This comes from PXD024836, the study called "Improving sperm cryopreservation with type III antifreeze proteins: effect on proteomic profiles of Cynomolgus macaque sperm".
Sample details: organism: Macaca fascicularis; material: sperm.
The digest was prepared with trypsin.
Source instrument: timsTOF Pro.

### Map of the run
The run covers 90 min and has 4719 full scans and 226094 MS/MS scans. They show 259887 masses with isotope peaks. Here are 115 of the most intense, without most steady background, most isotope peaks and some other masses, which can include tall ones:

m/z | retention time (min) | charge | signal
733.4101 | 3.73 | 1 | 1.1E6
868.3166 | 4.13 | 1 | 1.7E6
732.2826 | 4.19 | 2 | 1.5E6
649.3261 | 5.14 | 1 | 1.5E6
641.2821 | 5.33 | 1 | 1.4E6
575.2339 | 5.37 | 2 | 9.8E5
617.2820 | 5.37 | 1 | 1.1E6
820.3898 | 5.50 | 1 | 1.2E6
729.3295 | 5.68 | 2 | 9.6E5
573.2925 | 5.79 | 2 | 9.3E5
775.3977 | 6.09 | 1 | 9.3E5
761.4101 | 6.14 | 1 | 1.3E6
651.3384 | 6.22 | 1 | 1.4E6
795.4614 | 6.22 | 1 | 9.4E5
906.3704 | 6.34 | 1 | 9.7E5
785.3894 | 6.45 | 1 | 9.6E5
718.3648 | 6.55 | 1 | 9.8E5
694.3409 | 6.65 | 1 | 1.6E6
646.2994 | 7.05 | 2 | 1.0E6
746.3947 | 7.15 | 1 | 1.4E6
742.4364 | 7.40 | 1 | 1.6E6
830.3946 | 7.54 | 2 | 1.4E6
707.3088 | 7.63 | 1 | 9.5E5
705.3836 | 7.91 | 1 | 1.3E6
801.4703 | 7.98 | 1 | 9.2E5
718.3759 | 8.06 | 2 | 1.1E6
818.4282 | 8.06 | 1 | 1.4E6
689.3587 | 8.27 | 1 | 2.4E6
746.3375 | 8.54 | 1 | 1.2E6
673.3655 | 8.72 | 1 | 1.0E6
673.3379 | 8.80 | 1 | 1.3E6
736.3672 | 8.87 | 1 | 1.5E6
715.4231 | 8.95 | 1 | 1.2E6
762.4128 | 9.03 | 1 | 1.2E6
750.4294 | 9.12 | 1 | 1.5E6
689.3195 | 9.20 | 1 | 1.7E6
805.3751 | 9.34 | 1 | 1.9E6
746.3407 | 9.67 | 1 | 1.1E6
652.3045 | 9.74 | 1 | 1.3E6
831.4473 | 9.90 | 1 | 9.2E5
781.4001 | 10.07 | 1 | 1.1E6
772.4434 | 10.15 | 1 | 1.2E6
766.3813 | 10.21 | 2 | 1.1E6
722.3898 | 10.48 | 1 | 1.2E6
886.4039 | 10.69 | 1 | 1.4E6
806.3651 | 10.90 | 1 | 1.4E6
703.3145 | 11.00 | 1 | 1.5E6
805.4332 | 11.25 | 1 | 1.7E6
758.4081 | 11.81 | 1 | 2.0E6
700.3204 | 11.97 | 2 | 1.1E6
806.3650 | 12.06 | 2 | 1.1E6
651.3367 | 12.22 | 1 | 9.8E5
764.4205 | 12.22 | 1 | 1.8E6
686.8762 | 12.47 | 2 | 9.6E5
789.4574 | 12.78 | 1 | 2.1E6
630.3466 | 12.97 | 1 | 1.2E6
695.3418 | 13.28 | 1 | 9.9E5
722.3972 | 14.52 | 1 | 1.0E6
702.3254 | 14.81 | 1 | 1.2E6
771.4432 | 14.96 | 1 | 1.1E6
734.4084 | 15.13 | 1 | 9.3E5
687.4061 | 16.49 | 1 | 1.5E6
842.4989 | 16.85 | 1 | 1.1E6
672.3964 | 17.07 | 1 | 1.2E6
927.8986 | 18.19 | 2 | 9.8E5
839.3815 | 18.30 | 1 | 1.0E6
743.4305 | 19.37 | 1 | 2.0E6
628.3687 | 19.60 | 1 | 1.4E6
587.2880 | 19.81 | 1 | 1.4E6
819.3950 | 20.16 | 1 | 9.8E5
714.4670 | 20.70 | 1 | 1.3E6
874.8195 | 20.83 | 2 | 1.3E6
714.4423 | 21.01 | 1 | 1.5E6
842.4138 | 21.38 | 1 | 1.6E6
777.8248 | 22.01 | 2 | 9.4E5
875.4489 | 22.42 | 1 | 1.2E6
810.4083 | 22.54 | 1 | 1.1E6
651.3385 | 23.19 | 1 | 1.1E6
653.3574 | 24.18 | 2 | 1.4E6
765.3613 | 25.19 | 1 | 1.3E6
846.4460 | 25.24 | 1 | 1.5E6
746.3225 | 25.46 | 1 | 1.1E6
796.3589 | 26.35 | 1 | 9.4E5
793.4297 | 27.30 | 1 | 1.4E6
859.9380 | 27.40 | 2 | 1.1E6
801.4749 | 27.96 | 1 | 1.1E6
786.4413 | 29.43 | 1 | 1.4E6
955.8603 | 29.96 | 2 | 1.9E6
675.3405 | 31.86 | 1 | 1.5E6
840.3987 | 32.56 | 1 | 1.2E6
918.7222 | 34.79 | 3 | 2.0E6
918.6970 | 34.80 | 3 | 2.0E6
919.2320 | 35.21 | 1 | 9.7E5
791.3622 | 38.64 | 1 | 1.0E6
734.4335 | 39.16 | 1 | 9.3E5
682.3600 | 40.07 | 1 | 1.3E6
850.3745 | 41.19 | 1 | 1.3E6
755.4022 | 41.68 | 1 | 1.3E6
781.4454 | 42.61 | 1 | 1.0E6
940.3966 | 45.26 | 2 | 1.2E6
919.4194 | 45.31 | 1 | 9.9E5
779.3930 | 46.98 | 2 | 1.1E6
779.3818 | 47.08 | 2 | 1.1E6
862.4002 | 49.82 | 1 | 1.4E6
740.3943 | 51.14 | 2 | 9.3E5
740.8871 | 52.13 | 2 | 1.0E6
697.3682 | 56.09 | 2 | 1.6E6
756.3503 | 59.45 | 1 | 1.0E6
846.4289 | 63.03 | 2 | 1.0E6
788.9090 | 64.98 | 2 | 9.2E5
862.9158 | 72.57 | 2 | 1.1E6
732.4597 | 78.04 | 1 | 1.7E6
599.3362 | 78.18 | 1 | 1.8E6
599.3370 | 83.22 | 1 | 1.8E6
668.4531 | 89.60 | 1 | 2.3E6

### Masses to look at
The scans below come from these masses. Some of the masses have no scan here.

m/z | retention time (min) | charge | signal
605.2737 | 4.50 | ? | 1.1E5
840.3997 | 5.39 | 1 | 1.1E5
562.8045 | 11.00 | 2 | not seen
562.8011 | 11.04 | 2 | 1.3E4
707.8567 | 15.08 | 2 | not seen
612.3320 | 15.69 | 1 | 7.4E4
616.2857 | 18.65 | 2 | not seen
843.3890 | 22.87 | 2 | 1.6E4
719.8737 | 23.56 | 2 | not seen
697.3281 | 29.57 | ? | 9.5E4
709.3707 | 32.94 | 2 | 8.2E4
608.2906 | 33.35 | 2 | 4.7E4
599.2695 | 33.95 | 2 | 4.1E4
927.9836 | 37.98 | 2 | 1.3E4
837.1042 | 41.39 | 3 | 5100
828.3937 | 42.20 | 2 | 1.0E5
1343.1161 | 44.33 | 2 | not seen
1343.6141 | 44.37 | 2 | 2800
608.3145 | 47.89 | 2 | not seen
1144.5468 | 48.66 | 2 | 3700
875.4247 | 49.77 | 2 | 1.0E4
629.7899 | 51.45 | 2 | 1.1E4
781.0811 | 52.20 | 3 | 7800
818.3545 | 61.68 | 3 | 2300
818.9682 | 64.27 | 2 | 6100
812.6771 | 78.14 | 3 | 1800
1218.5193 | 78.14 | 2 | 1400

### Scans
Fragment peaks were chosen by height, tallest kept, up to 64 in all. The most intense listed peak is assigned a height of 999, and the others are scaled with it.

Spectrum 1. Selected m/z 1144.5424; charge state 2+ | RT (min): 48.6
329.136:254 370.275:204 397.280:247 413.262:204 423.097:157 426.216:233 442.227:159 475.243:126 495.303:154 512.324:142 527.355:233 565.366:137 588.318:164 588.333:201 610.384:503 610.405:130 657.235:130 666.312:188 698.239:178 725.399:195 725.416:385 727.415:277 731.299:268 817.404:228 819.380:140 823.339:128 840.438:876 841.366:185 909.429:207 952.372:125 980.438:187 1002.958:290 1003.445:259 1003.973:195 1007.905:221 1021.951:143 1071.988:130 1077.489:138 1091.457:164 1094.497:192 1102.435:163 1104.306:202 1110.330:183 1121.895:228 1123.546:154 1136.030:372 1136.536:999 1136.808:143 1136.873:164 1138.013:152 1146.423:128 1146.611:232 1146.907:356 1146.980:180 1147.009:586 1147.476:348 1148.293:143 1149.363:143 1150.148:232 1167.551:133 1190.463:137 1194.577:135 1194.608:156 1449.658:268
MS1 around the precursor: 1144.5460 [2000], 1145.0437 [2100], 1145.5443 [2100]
Best candidate: VIAINVDDPDAANYNDINDVK
Conf.: 0.99
Explained peaks: y4 = 475.24 | y5 = 588.33 | y7 = 817.40 | y9 = 1094.50 | y18^2+ = 1002.96 | b4 = 397.28 | b6 = 610.38 | b7 = 725.42 | b8 = 840.44 | b11 = 1123.55 | b12 = 1194.61 | y9-NH3 = 1077.49 | prec-NH3^2+ = 1136.03 | int. INVD = 442.23

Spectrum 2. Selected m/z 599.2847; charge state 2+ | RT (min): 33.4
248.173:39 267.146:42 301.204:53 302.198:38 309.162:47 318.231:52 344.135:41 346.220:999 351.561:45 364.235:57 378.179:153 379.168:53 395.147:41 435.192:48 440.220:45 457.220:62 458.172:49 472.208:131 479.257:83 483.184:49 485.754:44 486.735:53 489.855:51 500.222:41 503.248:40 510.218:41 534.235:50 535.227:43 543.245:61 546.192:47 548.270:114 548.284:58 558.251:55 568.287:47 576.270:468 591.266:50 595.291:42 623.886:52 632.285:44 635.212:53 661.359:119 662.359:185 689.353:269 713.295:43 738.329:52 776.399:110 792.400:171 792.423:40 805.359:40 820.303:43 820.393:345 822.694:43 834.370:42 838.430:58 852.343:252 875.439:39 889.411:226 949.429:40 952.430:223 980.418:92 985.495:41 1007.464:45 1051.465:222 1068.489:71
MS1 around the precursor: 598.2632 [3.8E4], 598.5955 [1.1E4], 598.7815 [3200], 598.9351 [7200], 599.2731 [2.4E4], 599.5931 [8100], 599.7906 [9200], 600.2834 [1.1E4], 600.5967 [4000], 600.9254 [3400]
Best candidate: HILDD[Dehydrated]IMC[Carbamidomethyl]AK
Conf.: 0.85
Explained peaks: y3 = 378.18 | b3 = 364.24 | b4 = 479.26 | b5 = 576.27 | b6 = 689.35 | b7 = 820.39 | b8 = 980.42 | b9 = 1051.47 | b3-H2O = 346.22 | b5-H2O = 558.25 | a6 = 661.36 | a7 = 792.40 | a8 = 952.43

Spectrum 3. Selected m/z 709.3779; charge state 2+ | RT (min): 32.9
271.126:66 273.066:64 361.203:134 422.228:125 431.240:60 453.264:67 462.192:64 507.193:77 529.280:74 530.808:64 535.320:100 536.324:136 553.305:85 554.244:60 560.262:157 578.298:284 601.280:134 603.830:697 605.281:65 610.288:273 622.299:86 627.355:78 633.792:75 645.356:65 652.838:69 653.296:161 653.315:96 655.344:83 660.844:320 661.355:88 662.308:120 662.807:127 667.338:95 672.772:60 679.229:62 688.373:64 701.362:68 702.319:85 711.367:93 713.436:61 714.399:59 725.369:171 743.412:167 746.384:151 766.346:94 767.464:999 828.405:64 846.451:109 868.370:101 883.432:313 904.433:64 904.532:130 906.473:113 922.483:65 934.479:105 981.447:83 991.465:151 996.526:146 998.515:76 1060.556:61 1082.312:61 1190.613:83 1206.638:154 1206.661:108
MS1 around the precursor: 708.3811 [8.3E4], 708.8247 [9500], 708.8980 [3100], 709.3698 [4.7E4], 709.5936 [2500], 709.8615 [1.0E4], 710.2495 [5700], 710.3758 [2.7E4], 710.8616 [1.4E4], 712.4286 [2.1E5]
Best candidate: PNPLLHAWQVDK
Conf.: 0.99
Explained peaks: y3 = 361.20 | y6 = 746.38 | y7 = 883.43 | y8 = 996.53 | y10 = 1206.66 | y10^2+ = 603.83 | y11^2+ = 660.84 | b5 = 535.32 | b7 = 743.41 | b9^2+ = 529.28 | b6-NH3 = 655.34

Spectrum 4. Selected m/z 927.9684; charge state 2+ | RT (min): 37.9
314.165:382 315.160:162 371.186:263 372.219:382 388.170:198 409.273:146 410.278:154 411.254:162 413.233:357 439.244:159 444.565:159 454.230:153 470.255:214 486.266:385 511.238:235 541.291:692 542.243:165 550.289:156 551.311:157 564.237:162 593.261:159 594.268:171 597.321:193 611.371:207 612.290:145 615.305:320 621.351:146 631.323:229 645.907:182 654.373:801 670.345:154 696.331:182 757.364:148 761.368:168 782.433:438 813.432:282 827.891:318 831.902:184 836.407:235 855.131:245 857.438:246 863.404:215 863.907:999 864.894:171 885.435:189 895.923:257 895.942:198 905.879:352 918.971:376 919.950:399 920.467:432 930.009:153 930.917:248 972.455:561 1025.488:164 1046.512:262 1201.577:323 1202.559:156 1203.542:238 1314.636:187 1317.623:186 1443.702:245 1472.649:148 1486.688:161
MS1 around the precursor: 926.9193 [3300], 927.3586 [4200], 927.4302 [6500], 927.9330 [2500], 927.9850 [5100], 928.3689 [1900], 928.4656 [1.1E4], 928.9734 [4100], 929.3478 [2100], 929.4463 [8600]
Best candidate: LAEVGAIQTDLEENPQK
Conf.: 0.99
Explained peaks: y3 = 372.22 | y4 = 486.27 | y5 = 615.31 | y7 = 857.44 | y8 = 972.46 | y10 = 1201.58 | y11 = 1314.64 | b3 = 314.17 | b4 = 413.23 | b5 = 470.26 | b6 = 541.29 | b7 = 654.37 | b8 = 782.43 | prec-H2O^2+ = 918.97

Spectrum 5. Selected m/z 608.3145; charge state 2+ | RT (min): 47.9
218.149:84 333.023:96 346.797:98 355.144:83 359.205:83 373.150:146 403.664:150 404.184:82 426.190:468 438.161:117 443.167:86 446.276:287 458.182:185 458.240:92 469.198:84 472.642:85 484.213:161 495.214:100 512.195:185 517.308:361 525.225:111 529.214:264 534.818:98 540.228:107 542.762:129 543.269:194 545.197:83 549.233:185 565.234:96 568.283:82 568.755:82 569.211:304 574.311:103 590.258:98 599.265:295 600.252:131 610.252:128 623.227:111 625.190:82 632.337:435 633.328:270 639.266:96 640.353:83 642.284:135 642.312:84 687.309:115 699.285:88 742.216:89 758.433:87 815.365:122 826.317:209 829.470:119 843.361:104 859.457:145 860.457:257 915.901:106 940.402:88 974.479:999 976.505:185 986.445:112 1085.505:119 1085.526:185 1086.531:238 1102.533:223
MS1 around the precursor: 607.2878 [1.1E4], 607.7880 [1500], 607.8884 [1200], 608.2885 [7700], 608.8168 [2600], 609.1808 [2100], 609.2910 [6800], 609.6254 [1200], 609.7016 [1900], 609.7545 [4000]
Best candidate: IQDNLDAWLK
Conf.: 0.99
Explained peaks: y3 = 446.28 | y4 = 517.31 | y5 = 632.34 | y7 = 859.46 | y8 = 974.48 | y9 = 1102.53 | y9-NH3 = 1085.53 | y9-H2O^2+ = 542.76 | y9-NH3^2+ = 543.27 | int. DAW = 373.15 | int. DNLD = 458.18 | y9-NH3 13C = 1086.53

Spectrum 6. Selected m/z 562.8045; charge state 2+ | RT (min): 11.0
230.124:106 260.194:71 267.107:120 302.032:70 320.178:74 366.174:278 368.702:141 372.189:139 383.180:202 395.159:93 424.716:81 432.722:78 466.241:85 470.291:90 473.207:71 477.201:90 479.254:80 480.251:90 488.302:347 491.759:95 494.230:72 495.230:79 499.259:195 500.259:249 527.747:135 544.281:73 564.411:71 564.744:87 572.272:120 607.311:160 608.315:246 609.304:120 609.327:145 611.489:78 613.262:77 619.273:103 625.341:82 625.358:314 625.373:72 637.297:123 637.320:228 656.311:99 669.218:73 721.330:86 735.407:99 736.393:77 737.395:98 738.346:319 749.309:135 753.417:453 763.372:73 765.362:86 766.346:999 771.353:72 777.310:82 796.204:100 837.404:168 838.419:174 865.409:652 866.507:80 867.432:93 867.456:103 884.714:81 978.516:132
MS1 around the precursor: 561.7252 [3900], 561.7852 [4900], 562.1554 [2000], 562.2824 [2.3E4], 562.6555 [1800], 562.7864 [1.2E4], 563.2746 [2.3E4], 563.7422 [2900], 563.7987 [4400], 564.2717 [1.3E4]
Best candidate: [Gln->pyro-Glu]-QFIQHEVIK
Conf.: 0.99
Explained peaks: y2 = 260.19 | y4 = 488.30 | y5 = 625.37 | y6 = 753.42 | y7 = 866.51 | b3 = 372.19 | b4 = 500.26 | b5 = 637.32 | b6 = 766.35 | b7 = 865.41 | b8 = 978.52 | y4-H2O = 470.29 | y6-H2O = 735.41 | y6-NH3 = 736.39 | y6-NH3^2+ = 368.70 | b6-NH3 = 749.31 | a6 = 738.35 | int. HE = 267.11 | int. HEV = 366.17 | int. QHEV = 494.23

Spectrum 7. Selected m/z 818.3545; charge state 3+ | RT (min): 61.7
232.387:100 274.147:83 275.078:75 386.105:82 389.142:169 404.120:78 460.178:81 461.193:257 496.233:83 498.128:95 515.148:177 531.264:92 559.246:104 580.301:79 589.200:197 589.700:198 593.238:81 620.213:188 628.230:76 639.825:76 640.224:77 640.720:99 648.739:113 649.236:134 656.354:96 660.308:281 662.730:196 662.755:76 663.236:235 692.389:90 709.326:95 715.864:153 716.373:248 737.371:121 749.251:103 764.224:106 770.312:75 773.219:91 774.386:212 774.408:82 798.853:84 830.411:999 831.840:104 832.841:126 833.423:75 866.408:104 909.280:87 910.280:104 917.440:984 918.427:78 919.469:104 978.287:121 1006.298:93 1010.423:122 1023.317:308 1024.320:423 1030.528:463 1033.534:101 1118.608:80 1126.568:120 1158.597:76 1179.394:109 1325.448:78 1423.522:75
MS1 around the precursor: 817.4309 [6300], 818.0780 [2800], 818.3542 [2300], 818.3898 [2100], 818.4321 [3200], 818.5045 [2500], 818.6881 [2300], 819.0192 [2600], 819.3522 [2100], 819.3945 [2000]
Best candidate: C[Carbamidomethyl]VEAC[Carbamidomethyl]EC[Carbamidomethyl]NPGFVLSGLEC[Carbamidomethyl]VPR
Conf.: 0.99
Explained peaks: y4 = 531.26 | y5 = 660.31 | y7 = 830.41 | y8 = 917.44 | y9 = 1030.53 | y13^2+ = 715.86 | b3 = 389.14 | b4 = 460.18 | b5 = 620.21 | b6 = 749.25 | b7 = 909.28 | b8 = 1023.32 | b12 = 1423.52 | b8-NH3 = 1006.30 | int. C[Carbamidomethyl]N = 275.08 | int. EC[Carbamidomethyl]N = 404.12

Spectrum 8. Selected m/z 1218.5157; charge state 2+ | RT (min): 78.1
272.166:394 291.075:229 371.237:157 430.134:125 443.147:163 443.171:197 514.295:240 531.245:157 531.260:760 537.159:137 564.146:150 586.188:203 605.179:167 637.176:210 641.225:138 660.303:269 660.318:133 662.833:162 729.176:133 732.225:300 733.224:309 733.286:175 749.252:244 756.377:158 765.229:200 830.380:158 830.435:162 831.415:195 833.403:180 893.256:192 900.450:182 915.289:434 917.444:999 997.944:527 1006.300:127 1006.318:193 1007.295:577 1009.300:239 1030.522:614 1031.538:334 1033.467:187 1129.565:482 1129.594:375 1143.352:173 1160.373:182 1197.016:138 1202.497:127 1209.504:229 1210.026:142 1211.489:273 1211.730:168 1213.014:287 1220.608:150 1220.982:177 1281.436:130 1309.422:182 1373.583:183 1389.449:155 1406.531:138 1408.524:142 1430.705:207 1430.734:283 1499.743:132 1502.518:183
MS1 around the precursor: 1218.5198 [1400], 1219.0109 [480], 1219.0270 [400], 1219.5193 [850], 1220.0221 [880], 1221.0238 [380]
Best candidate: C[Carbamidomethyl]VEAC[Carbamidomethyl]EC[Carbamidomethyl]N[Ammonia-loss]PGFVLSGLEC[Carbamidomethyl]VPR
Conf.: 0.35
Explained peaks: y2 = 272.17 | y3 = 371.24 | y4 = 531.26 | y5 = 660.30 | y8 = 917.44 | y9 = 1030.52 | y10 = 1129.59 | y13 = 1430.73 | b6 = 749.25 | b8 = 1006.30 | b10 = 1160.37 | b10-NH3 = 1143.35 | prec-H2O^2+ = 1209.50 | int. PGFVL = 514.30

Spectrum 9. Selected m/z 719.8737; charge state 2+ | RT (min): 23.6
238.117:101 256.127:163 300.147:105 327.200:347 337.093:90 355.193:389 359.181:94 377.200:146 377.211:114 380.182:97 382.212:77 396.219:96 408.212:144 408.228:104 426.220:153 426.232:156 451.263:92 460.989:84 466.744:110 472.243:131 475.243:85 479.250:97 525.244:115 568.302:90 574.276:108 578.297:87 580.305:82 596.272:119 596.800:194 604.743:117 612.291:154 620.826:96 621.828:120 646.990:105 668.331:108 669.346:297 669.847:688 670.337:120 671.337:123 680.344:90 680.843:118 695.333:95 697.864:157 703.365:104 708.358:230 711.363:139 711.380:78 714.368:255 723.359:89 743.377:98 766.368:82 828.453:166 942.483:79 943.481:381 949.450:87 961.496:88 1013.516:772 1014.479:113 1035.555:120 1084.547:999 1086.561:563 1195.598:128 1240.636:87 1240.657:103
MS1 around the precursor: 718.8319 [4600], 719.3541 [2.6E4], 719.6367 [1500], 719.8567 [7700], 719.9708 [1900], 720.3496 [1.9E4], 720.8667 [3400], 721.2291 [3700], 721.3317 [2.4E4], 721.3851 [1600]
Best candidate: TPGVAADLSHIETK
Conf.: 0.99
Explained peaks: y3 = 377.20 | y6 = 714.37 | y8 = 942.48 | y9 = 1013.52 | y10 = 1084.55 | y12 = 1240.66 | y12^2+ = 620.83 | y13^2+ = 669.35 | b3 = 256.13 | b4 = 355.19 | b5 = 426.23 | b7 = 612.29 | b10 = 949.45 | b10^2+ = 475.24 | b3-H2O = 238.12 | b5-H2O = 408.23 | b6-H2O = 479.25 | a4 = 327.20 | prec-NH3^2+ = 711.36 | int. PGVAA = 396.22 | int. LSHI = 451.26

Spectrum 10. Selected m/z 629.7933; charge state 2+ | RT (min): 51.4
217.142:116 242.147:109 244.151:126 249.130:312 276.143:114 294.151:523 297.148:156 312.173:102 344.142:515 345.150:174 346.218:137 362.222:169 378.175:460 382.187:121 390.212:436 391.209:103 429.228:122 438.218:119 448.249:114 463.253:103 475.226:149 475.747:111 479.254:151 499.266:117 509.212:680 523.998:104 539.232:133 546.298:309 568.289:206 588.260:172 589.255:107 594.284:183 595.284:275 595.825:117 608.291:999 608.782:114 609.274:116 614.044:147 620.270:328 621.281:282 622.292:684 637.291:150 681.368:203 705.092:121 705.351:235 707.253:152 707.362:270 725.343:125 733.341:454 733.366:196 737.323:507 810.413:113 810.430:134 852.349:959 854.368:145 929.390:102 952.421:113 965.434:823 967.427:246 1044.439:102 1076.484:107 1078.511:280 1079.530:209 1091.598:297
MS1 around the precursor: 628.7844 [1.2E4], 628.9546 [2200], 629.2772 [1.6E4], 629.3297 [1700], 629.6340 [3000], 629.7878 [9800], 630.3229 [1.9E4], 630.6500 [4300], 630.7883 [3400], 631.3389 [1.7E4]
Best candidate: [Carbamyl]-HILDDIMC[Carbamidomethyl]AK
Conf.: 0.90
Explained peaks: y3 = 378.18 | y4 = 509.21 | y5 = 622.29 | y6 = 737.32 | y7 = 852.35 | y8 = 965.43 | y9 = 1078.51 | b2 = 294.15 | b5 = 637.29 | b2-H2O = 276.14 | prec-NH3^2+ = 621.28 | int. LDD = 344.14

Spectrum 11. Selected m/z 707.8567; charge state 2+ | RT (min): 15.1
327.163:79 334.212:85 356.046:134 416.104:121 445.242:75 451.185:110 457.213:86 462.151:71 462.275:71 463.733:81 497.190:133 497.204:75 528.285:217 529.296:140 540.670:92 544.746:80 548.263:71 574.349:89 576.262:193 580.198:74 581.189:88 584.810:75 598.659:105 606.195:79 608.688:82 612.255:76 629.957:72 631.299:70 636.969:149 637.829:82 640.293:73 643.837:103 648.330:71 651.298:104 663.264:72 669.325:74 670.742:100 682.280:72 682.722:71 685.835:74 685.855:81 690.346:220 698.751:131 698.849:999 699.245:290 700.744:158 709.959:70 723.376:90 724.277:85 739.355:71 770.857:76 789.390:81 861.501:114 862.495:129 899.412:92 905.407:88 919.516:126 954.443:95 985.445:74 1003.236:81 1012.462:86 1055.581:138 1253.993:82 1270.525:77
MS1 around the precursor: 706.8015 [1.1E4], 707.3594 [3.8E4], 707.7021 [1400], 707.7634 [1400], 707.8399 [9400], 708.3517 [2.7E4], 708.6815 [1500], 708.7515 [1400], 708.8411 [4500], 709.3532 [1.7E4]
Best candidate: ETEHGTSVLQSVK
Conf.: 0.75
Explained peaks: y5 = 574.35 | y8 = 861.50 | y10 = 1055.58 | b4 = 497.20 | b9 = 954.44 | b7-H2O = 724.28 | b11-H2O^2+ = 576.26 | prec-H2O^2+ = 698.85

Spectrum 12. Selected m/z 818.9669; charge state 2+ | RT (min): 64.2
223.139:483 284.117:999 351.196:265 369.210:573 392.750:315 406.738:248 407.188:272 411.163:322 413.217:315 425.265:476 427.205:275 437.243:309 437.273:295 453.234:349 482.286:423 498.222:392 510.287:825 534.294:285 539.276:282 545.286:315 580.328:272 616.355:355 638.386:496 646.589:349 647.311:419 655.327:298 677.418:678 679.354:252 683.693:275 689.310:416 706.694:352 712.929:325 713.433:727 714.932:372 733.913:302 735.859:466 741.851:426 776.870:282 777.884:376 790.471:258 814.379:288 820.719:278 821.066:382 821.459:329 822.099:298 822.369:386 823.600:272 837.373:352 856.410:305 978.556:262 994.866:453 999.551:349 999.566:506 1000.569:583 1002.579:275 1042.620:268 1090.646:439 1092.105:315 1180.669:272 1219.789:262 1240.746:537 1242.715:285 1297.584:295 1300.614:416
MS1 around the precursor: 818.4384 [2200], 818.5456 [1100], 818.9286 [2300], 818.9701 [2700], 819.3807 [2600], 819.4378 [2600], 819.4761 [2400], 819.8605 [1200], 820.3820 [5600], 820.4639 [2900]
Best candidate: PDAILKPELLSAIEK
Conf.: 0.85
Explained peaks: y9 = 999.57 | y11 = 1240.75 | y12^2+ = 677.42 | b5 = 510.29 | b6 = 638.39 | b10 = 1090.65 | y9 13C = 1000.57

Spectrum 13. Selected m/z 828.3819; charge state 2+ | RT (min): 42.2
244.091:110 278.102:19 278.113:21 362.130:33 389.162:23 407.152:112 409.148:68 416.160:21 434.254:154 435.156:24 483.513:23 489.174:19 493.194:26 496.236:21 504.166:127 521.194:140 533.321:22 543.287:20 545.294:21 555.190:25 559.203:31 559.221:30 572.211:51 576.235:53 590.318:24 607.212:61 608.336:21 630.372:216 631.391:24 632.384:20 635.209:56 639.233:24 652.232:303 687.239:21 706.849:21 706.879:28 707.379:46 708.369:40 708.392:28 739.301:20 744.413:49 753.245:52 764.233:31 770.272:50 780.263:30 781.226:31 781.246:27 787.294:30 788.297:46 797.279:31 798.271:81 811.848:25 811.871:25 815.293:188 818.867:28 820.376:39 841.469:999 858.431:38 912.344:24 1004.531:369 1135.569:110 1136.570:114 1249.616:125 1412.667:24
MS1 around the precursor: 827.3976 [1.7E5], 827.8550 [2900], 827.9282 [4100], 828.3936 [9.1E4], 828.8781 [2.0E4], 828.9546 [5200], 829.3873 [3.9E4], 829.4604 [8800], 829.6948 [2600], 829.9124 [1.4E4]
Best candidate: DQYNMYPNPVSLSK
Conf.: 0.99
Explained peaks: y4 = 434.25 | y5 = 533.32 | y6 = 630.37 | y7 = 744.41 | y8 = 841.47 | y9 = 1004.53 | y10 = 1135.57 | y11 = 1249.62 | y12 = 1412.67 | y12^2+ = 706.85 | b2 = 244.09 | b3 = 407.15 | b4 = 521.19 | b5 = 652.23 | b6 = 815.29 | b7 = 912.34 | b4-NH3 = 504.17 | b5-NH3 = 635.21 | b6-H2O = 797.28 | b6-NH3 = 798.27 | a6 = 787.29 | int. YNM = 409.15 | int. YNMY = 572.21 | int. PNPVSL = 608.34 | y10 13C = 1136.57

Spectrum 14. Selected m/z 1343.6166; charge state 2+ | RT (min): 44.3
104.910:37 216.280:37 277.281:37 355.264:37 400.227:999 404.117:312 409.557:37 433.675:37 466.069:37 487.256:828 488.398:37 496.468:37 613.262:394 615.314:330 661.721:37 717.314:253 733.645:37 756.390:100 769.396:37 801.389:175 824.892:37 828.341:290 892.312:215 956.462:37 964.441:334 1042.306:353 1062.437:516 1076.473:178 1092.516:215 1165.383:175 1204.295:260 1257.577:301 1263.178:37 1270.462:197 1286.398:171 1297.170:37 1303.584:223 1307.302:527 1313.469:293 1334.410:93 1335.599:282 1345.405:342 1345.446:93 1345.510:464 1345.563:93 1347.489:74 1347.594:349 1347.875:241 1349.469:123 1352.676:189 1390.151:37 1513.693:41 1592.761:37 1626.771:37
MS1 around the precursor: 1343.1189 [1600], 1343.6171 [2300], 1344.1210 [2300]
Best candidate: LLC[Carbamidomethyl]QDSESQIQQYQYWQSPQR via the M+1 peak
Conf.: 0.85
Explained peaks: y3 = 400.23 | y4 = 487.26 | y5 = 615.31 | y6 = 801.39 | y8 = 1092.52 | b6 = 717.31 | b5-NH3 = 613.26 | b7-H2O = 828.34 | int. C[Carbamidomethyl]QD = 404.12

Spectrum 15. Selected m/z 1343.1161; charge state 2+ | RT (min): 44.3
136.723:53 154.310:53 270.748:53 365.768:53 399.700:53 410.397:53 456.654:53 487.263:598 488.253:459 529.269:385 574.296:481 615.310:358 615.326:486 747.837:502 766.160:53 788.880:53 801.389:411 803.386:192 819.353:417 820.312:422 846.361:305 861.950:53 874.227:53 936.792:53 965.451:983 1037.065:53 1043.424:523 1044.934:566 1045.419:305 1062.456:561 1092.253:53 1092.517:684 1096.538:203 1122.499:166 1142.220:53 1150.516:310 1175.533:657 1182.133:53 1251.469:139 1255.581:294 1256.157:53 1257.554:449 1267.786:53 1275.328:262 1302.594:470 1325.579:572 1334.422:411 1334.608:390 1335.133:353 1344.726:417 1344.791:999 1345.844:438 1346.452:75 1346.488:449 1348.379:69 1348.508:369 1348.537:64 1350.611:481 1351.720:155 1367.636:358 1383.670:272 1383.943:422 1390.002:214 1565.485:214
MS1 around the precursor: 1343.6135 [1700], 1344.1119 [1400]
Best candidate: LLC[Carbamidomethyl]QDSESQIQQYQYWQSPQR
Conf.: 0.90
Explained peaks: y4 = 487.26 | y5 = 615.33 | y6 = 801.39 | y8 = 1092.52 | y9 = 1255.58 | y10 = 1383.67 | b7 = 846.36 | b11 = 1302.59 | y11-NH3^2+ = 747.84 | prec-NH3^2+ = 1334.61

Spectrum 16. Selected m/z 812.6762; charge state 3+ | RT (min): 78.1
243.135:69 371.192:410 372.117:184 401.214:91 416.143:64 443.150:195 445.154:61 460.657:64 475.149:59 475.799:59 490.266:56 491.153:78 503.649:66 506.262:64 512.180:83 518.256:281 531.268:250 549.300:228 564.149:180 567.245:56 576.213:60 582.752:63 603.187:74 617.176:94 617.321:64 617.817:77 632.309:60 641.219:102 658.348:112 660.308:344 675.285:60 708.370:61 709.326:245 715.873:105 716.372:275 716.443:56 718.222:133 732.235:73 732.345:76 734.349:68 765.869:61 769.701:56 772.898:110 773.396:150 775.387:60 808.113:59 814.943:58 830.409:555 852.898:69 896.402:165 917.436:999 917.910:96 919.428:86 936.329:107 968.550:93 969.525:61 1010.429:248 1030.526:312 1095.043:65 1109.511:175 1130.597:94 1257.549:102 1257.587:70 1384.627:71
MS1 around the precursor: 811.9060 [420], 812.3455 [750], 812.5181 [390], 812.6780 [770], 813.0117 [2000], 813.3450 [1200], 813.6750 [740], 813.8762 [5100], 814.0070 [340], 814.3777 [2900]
Compared with scan 7, the neutral mass is about 17.03 Da lighter. Recurring here: scan 7's y4, y5, y7, y8, y9 and y13^2+. Shifted by that mass: scan 7's b3 to 372.12, b4 to 443.15, b5 to 603.19.
Best candidate: C[Pyro-carbamidomethyl]VEAC[Carbamidomethyl]EC[Carbamidomethyl]NPGFVLSGLEC[Carbamidomethyl]VPR
Conf.: 0.70
Explained peaks: y4 = 531.27 | y5 = 660.31 | y6 = 773.40 | y7 = 830.41 | y8 = 917.44 | y9 = 1030.53 | y13^2+ = 715.87 | y14^2+ = 772.90 | y15^2+ = 852.90 | b3 = 372.12 | b4 = 443.15 | b5 = 603.19 | b6 = 732.24 | y12-H2O^2+ = 658.35 | int. PGFV = 401.21 | int. C[Carbamidomethyl]EC[Carbamidomethyl]N = 564.15

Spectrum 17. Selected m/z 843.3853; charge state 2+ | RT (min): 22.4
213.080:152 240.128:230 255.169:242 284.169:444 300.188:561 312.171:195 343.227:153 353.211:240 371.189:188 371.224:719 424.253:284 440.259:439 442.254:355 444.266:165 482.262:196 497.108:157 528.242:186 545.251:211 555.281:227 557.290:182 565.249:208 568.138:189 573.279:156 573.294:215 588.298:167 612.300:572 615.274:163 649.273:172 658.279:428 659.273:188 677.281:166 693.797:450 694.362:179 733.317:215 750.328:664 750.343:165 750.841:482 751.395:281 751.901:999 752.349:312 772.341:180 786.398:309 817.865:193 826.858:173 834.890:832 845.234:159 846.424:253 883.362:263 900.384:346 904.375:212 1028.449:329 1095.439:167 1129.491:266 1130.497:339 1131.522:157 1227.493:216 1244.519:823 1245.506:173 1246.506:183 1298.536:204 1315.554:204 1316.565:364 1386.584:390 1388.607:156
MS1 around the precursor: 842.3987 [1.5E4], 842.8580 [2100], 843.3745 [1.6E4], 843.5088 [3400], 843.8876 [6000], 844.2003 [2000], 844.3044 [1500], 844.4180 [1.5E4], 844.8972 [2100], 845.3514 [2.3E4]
Best candidate: SVLAADTQQC[Carbamidomethyl]GDGVHK
Conf.: 0.99
Explained peaks: y2 = 284.17 | y4 = 440.26 | y5 = 555.28 | y6 = 612.30 | y7 = 772.34 | y8 = 900.38 | y9 = 1028.45 | y10 = 1129.49 | y10^2+ = 565.25 | y11 = 1244.52 | y12 = 1315.55 | y12^2+ = 658.28 | y13 = 1386.58 | y13^2+ = 693.80 | y14^2+ = 750.34 | b3 = 300.19 | b4 = 371.22 | b5 = 442.25 | b6 = 557.29 | b8 = 786.40 | b12 = 1246.51 | y8-NH3 = 883.36 | y11-NH3 = 1227.49 | y12-NH3 = 1298.54 | y12-H2O^2+ = 649.27 | b4-H2O = 353.21 | b5-H2O = 424.25 | a4 = 343.23 | prec-NH3^2+ = 834.89 | int. LAAD = 371.19 | y10 13C = 1130.50

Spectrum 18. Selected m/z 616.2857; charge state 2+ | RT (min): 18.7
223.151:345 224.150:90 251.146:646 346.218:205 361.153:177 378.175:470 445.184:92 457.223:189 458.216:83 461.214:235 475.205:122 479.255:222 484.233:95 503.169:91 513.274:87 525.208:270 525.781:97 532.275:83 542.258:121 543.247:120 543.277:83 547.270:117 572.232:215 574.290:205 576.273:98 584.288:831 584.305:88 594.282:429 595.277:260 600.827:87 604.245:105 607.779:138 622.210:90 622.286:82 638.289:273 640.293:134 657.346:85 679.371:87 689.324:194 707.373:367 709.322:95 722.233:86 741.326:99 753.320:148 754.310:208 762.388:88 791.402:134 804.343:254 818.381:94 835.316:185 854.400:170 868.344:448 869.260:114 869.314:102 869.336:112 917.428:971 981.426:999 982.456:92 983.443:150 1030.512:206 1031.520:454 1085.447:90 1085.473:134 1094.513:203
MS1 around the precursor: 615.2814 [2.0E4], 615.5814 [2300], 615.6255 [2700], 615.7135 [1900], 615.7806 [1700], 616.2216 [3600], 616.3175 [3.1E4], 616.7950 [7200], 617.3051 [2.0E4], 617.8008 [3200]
Compared with scan 2, this peptide measures about 34.00 Da heavier. Recurring here: scan 2's b4 and y3. Shifted by that mass: scan 2's b7 to 854.40, b9 to 1085.47.
Best candidate: HILDDIM[Oxidation]C[Carbamidomethyl]AK
Conf.: 0.99
Explained peaks: y3 = 378.18 | y4 = 525.21 | y5 = 638.29 | y6 = 753.32 | y7 = 868.34 | y8 = 981.43 | y9 = 1094.51 | b2 = 251.15 | b4 = 479.26 | b5 = 594.28 | b6 = 707.37 | b7 = 854.40 | b9 = 1085.47 | y3-NH3 = 361.15 | y4-CH4SO = 461.21 | y6-CH4SO = 689.32 | y7-CH4SO = 804.34 | y8-CH4SO = 917.43 | y9-CH4SO = 1030.51 | b3-H2O = 346.22 | b5-H2O = 576.27 | a2 = 223.15 | a6 = 679.37 | prec-CH4SO^2+ = 584.29 | prec-NH3^2+ = 607.78 | int. ILDD = 457.22

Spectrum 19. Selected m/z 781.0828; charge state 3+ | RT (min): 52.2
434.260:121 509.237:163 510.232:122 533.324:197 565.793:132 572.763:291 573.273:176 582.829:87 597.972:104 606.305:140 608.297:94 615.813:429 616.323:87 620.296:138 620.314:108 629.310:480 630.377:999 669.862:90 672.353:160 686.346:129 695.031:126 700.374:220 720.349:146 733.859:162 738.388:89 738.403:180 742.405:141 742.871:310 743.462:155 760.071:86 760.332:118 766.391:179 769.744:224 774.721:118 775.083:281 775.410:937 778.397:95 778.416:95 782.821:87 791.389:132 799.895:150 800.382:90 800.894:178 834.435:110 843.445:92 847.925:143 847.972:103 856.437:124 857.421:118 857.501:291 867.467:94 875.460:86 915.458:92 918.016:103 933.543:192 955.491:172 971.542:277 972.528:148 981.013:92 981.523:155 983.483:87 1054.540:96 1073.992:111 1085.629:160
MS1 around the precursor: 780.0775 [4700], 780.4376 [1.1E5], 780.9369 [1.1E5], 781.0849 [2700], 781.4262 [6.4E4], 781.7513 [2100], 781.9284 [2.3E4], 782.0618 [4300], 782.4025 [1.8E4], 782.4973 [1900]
Best candidate: ELHEVGLHDNLLNNIPVSISK
Conf.: 0.99
Explained peaks: y4 = 434.26 | y5 = 533.32 | y6 = 630.38 | y7 = 743.46 | y8 = 857.50 | y9 = 971.54 | y16^2+ = 867.47 | y18^2+ = 981.52 | y19^3+ = 700.37 | b4 = 509.24 | b5 = 608.30 | b7 = 778.42 | b8 = 915.46 | b10^2+ = 572.76 | b11^2+ = 629.31 | b13^2+ = 742.87 | b14^2+ = 799.90 | b15^2+ = 856.44 | b19^2+ = 1054.54 | y18-H2O^2+ = 972.53 | b11-H2O^2+ = 620.31 | b13-H2O^2+ = 733.86 | b14-NH3^2+ = 791.39 | b15-NH3^2+ = 847.93 | prec-H2O^3+ = 775.08 | prec-NH3^3+ = 775.41

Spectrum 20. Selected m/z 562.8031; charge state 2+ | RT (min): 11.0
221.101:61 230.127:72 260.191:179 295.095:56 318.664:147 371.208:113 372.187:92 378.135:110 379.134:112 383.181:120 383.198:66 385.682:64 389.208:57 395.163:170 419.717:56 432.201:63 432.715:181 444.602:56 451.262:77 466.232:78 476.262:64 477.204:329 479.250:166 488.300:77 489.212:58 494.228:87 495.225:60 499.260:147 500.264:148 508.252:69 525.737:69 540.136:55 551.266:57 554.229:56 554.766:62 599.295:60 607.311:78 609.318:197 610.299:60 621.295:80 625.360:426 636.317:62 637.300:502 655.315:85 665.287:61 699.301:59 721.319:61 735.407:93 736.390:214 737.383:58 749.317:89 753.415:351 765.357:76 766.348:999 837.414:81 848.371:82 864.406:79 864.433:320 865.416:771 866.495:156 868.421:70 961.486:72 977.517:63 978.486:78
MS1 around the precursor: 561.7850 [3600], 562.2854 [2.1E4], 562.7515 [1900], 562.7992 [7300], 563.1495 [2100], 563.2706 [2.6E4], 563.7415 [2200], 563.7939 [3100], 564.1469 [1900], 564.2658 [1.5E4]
Same precursor as scan 6 and at about the same time. The peaks in common include that scan's b3, b6, b7, y2, y4, y5, y6 and y7.
Best candidate: [Gln->pyro-Glu]-QFIQHEVIK
Conf.: 0.99
Explained peaks: y2 = 260.19 | y4 = 488.30 | y5 = 625.36 | y6 = 753.42 | y7 = 866.50 | b3 = 372.19 | b5 = 637.30 | b6 = 766.35 | b7 = 865.42 | b8 = 978.49 | y6-H2O = 735.41 | y6-NH3 = 736.39 | b6-NH3 = 749.32 | b7-NH3 = 848.37 | a7 = 837.41 | int. QHE = 395.16 | int. QHEV = 494.23

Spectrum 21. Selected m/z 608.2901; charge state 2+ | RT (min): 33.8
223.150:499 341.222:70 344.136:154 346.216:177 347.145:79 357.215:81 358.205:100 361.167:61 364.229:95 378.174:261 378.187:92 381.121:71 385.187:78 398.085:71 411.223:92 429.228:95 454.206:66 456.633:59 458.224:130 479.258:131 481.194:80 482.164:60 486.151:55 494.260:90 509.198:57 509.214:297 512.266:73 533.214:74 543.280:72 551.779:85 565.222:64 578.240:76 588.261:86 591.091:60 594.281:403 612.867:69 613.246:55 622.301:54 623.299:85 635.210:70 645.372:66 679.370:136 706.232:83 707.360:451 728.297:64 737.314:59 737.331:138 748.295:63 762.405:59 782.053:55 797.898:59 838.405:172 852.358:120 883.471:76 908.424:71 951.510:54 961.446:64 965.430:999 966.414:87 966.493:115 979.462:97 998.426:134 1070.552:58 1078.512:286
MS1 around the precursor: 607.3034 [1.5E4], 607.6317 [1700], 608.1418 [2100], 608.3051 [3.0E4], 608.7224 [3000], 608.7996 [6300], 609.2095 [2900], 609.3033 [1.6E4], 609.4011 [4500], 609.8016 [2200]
Compared with scan 18, this peptide measures about 15.99 Da lighter. Recurring here: that scan's b4, b5, b6 and y3. Moved by the same mass: scan 18's b7 to 838.41, y4 to 509.21, y5 to 622.30, y6 to 737.33, y7 to 852.36.
Best candidate: HILDDIMC[Carbamidomethyl]AK
Conf.: 0.99
Explained peaks: y3 = 378.17 | y4 = 509.21 | y5 = 622.30 | y6 = 737.33 | y7 = 852.36 | y8 = 965.43 | y9 = 1078.51 | b3 = 364.23 | b4 = 479.26 | b5 = 594.28 | b6 = 707.36 | b7 = 838.41 | b8 = 998.43 | b3-H2O = 346.22 | a2 = 223.15 | a6 = 679.37

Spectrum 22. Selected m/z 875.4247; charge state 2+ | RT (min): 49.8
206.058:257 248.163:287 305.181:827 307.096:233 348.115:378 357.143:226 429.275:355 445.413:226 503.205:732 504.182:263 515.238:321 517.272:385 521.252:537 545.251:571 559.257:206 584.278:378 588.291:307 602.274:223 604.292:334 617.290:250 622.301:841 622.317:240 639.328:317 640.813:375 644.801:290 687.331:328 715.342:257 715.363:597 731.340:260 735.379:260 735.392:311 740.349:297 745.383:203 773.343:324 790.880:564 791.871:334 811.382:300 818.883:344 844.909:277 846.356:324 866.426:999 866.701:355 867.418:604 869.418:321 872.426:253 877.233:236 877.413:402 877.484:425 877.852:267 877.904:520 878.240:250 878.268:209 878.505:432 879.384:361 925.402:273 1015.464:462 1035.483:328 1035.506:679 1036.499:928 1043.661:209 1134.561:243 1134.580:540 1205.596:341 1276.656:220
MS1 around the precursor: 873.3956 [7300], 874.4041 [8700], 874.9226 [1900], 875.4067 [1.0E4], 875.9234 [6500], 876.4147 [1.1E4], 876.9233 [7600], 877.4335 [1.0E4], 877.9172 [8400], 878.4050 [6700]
Best candidate: IGTSDAAVYHLTTDGTK
Conf.: 0.99
Explained peaks: y2 = 248.16 | y3 = 305.18 | y5 = 521.25 | y6 = 622.30 | y7 = 735.39 | y9 = 1035.51 | y10 = 1134.58 | y11 = 1205.60 | y12 = 1276.66 | y16^2+ = 818.88 | b6 = 545.25 | b8 = 715.36 | b10 = 1015.46 | y6-H2O = 604.29 | y13-H2O^2+ = 687.33 | y14-NH3^2+ = 731.34 | prec-H2O^2+ = 866.43

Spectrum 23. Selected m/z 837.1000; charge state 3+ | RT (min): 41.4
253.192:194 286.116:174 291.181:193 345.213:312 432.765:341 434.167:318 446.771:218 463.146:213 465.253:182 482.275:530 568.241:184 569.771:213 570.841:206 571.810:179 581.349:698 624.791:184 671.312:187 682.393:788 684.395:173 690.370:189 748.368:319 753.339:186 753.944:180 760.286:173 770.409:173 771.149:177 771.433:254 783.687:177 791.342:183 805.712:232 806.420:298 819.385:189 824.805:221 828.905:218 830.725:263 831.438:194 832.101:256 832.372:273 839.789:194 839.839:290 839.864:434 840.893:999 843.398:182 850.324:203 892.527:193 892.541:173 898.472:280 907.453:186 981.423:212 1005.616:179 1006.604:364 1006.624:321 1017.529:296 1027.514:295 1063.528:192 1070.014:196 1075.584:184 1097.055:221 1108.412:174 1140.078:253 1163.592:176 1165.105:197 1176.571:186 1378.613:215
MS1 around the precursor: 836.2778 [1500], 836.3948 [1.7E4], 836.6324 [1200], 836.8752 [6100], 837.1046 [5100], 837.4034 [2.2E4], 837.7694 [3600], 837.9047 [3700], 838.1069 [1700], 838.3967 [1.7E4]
Best candidate: AINLNRPILYGEQEESTVHIGR
Conf.: 0.90
Explained peaks: y4 = 482.28 | y5 = 581.35 | y5^2+ = 291.18 | y8 = 898.47 | y9 = 1027.51 | y12^2+ = 671.31 | b6 = 682.39 | b8 = 892.54 | b8^2+ = 446.77 | b9 = 1005.62 | b14^2+ = 806.42 | y4-NH3 = 465.25 | y10-NH3^2+ = 569.77 | y19-H2O^2+ = 1097.06 | prec-NH3^3+ = 831.44

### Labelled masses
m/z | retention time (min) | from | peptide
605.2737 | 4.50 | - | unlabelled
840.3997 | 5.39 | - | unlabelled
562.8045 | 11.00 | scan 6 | [Gln->pyro-Glu]-QFIQHEVIK
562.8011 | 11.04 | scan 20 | [Gln->pyro-Glu]-QFIQHEVIK
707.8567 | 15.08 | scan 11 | ETEHGTSVLQSVK (uncertain)
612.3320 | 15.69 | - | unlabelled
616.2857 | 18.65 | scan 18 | HILDDIM[Oxidation]C[Carbamidomethyl]AK
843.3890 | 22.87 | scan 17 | SVLAADTQQC[Carbamidomethyl]GDGVHK
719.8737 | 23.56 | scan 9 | TPGVAADLSHIETK
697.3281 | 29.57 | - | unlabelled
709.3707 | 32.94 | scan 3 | PNPLLHAWQVDK
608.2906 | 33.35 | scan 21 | HILDDIMC[Carbamidomethyl]AK
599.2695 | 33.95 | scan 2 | HILDD[Dehydrated]IMC[Carbamidomethyl]AK
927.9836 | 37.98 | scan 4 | LAEVGAIQTDLEENPQK
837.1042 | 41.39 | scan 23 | AINLNRPILYGEQEESTVHIGR
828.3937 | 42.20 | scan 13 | DQYNMYPNPVSLSK
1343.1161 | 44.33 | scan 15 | LLC[Carbamidomethyl]QDSESQIQQYQYWQSPQR
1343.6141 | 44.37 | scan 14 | LLC[Carbamidomethyl]QDSESQIQQYQYWQSPQR via the M+1 peak
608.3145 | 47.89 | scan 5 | IQDNLDAWLK
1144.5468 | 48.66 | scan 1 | VIAINVDDPDAANYNDINDVK
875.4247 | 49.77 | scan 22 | IGTSDAAVYHLTTDGTK
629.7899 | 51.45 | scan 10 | [Carbamyl]-HILDDIMC[Carbamidomethyl]AK
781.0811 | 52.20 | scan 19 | ELHEVGLHDNLLNNIPVSISK
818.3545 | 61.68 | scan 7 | C[Carbamidomethyl]VEAC[Carbamidomethyl]EC[Carbamidomethyl]NPGFVLSGLEC[Carbamidomethyl]VPR
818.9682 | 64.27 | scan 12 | PDAILKPELLSAIEK
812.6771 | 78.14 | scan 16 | C[Pyro-carbamidomethyl]VEAC[Carbamidomethyl]EC[Carbamidomethyl]NPGFVLSGLEC[Carbamidomethyl]VPR (uncertain)
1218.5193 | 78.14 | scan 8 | C[Carbamidomethyl]VEAC[Carbamidomethyl]EC[Carbamidomethyl]N[Ammonia-loss]PGFVLSGLEC[Carbamidomethyl]VPR (only a guess)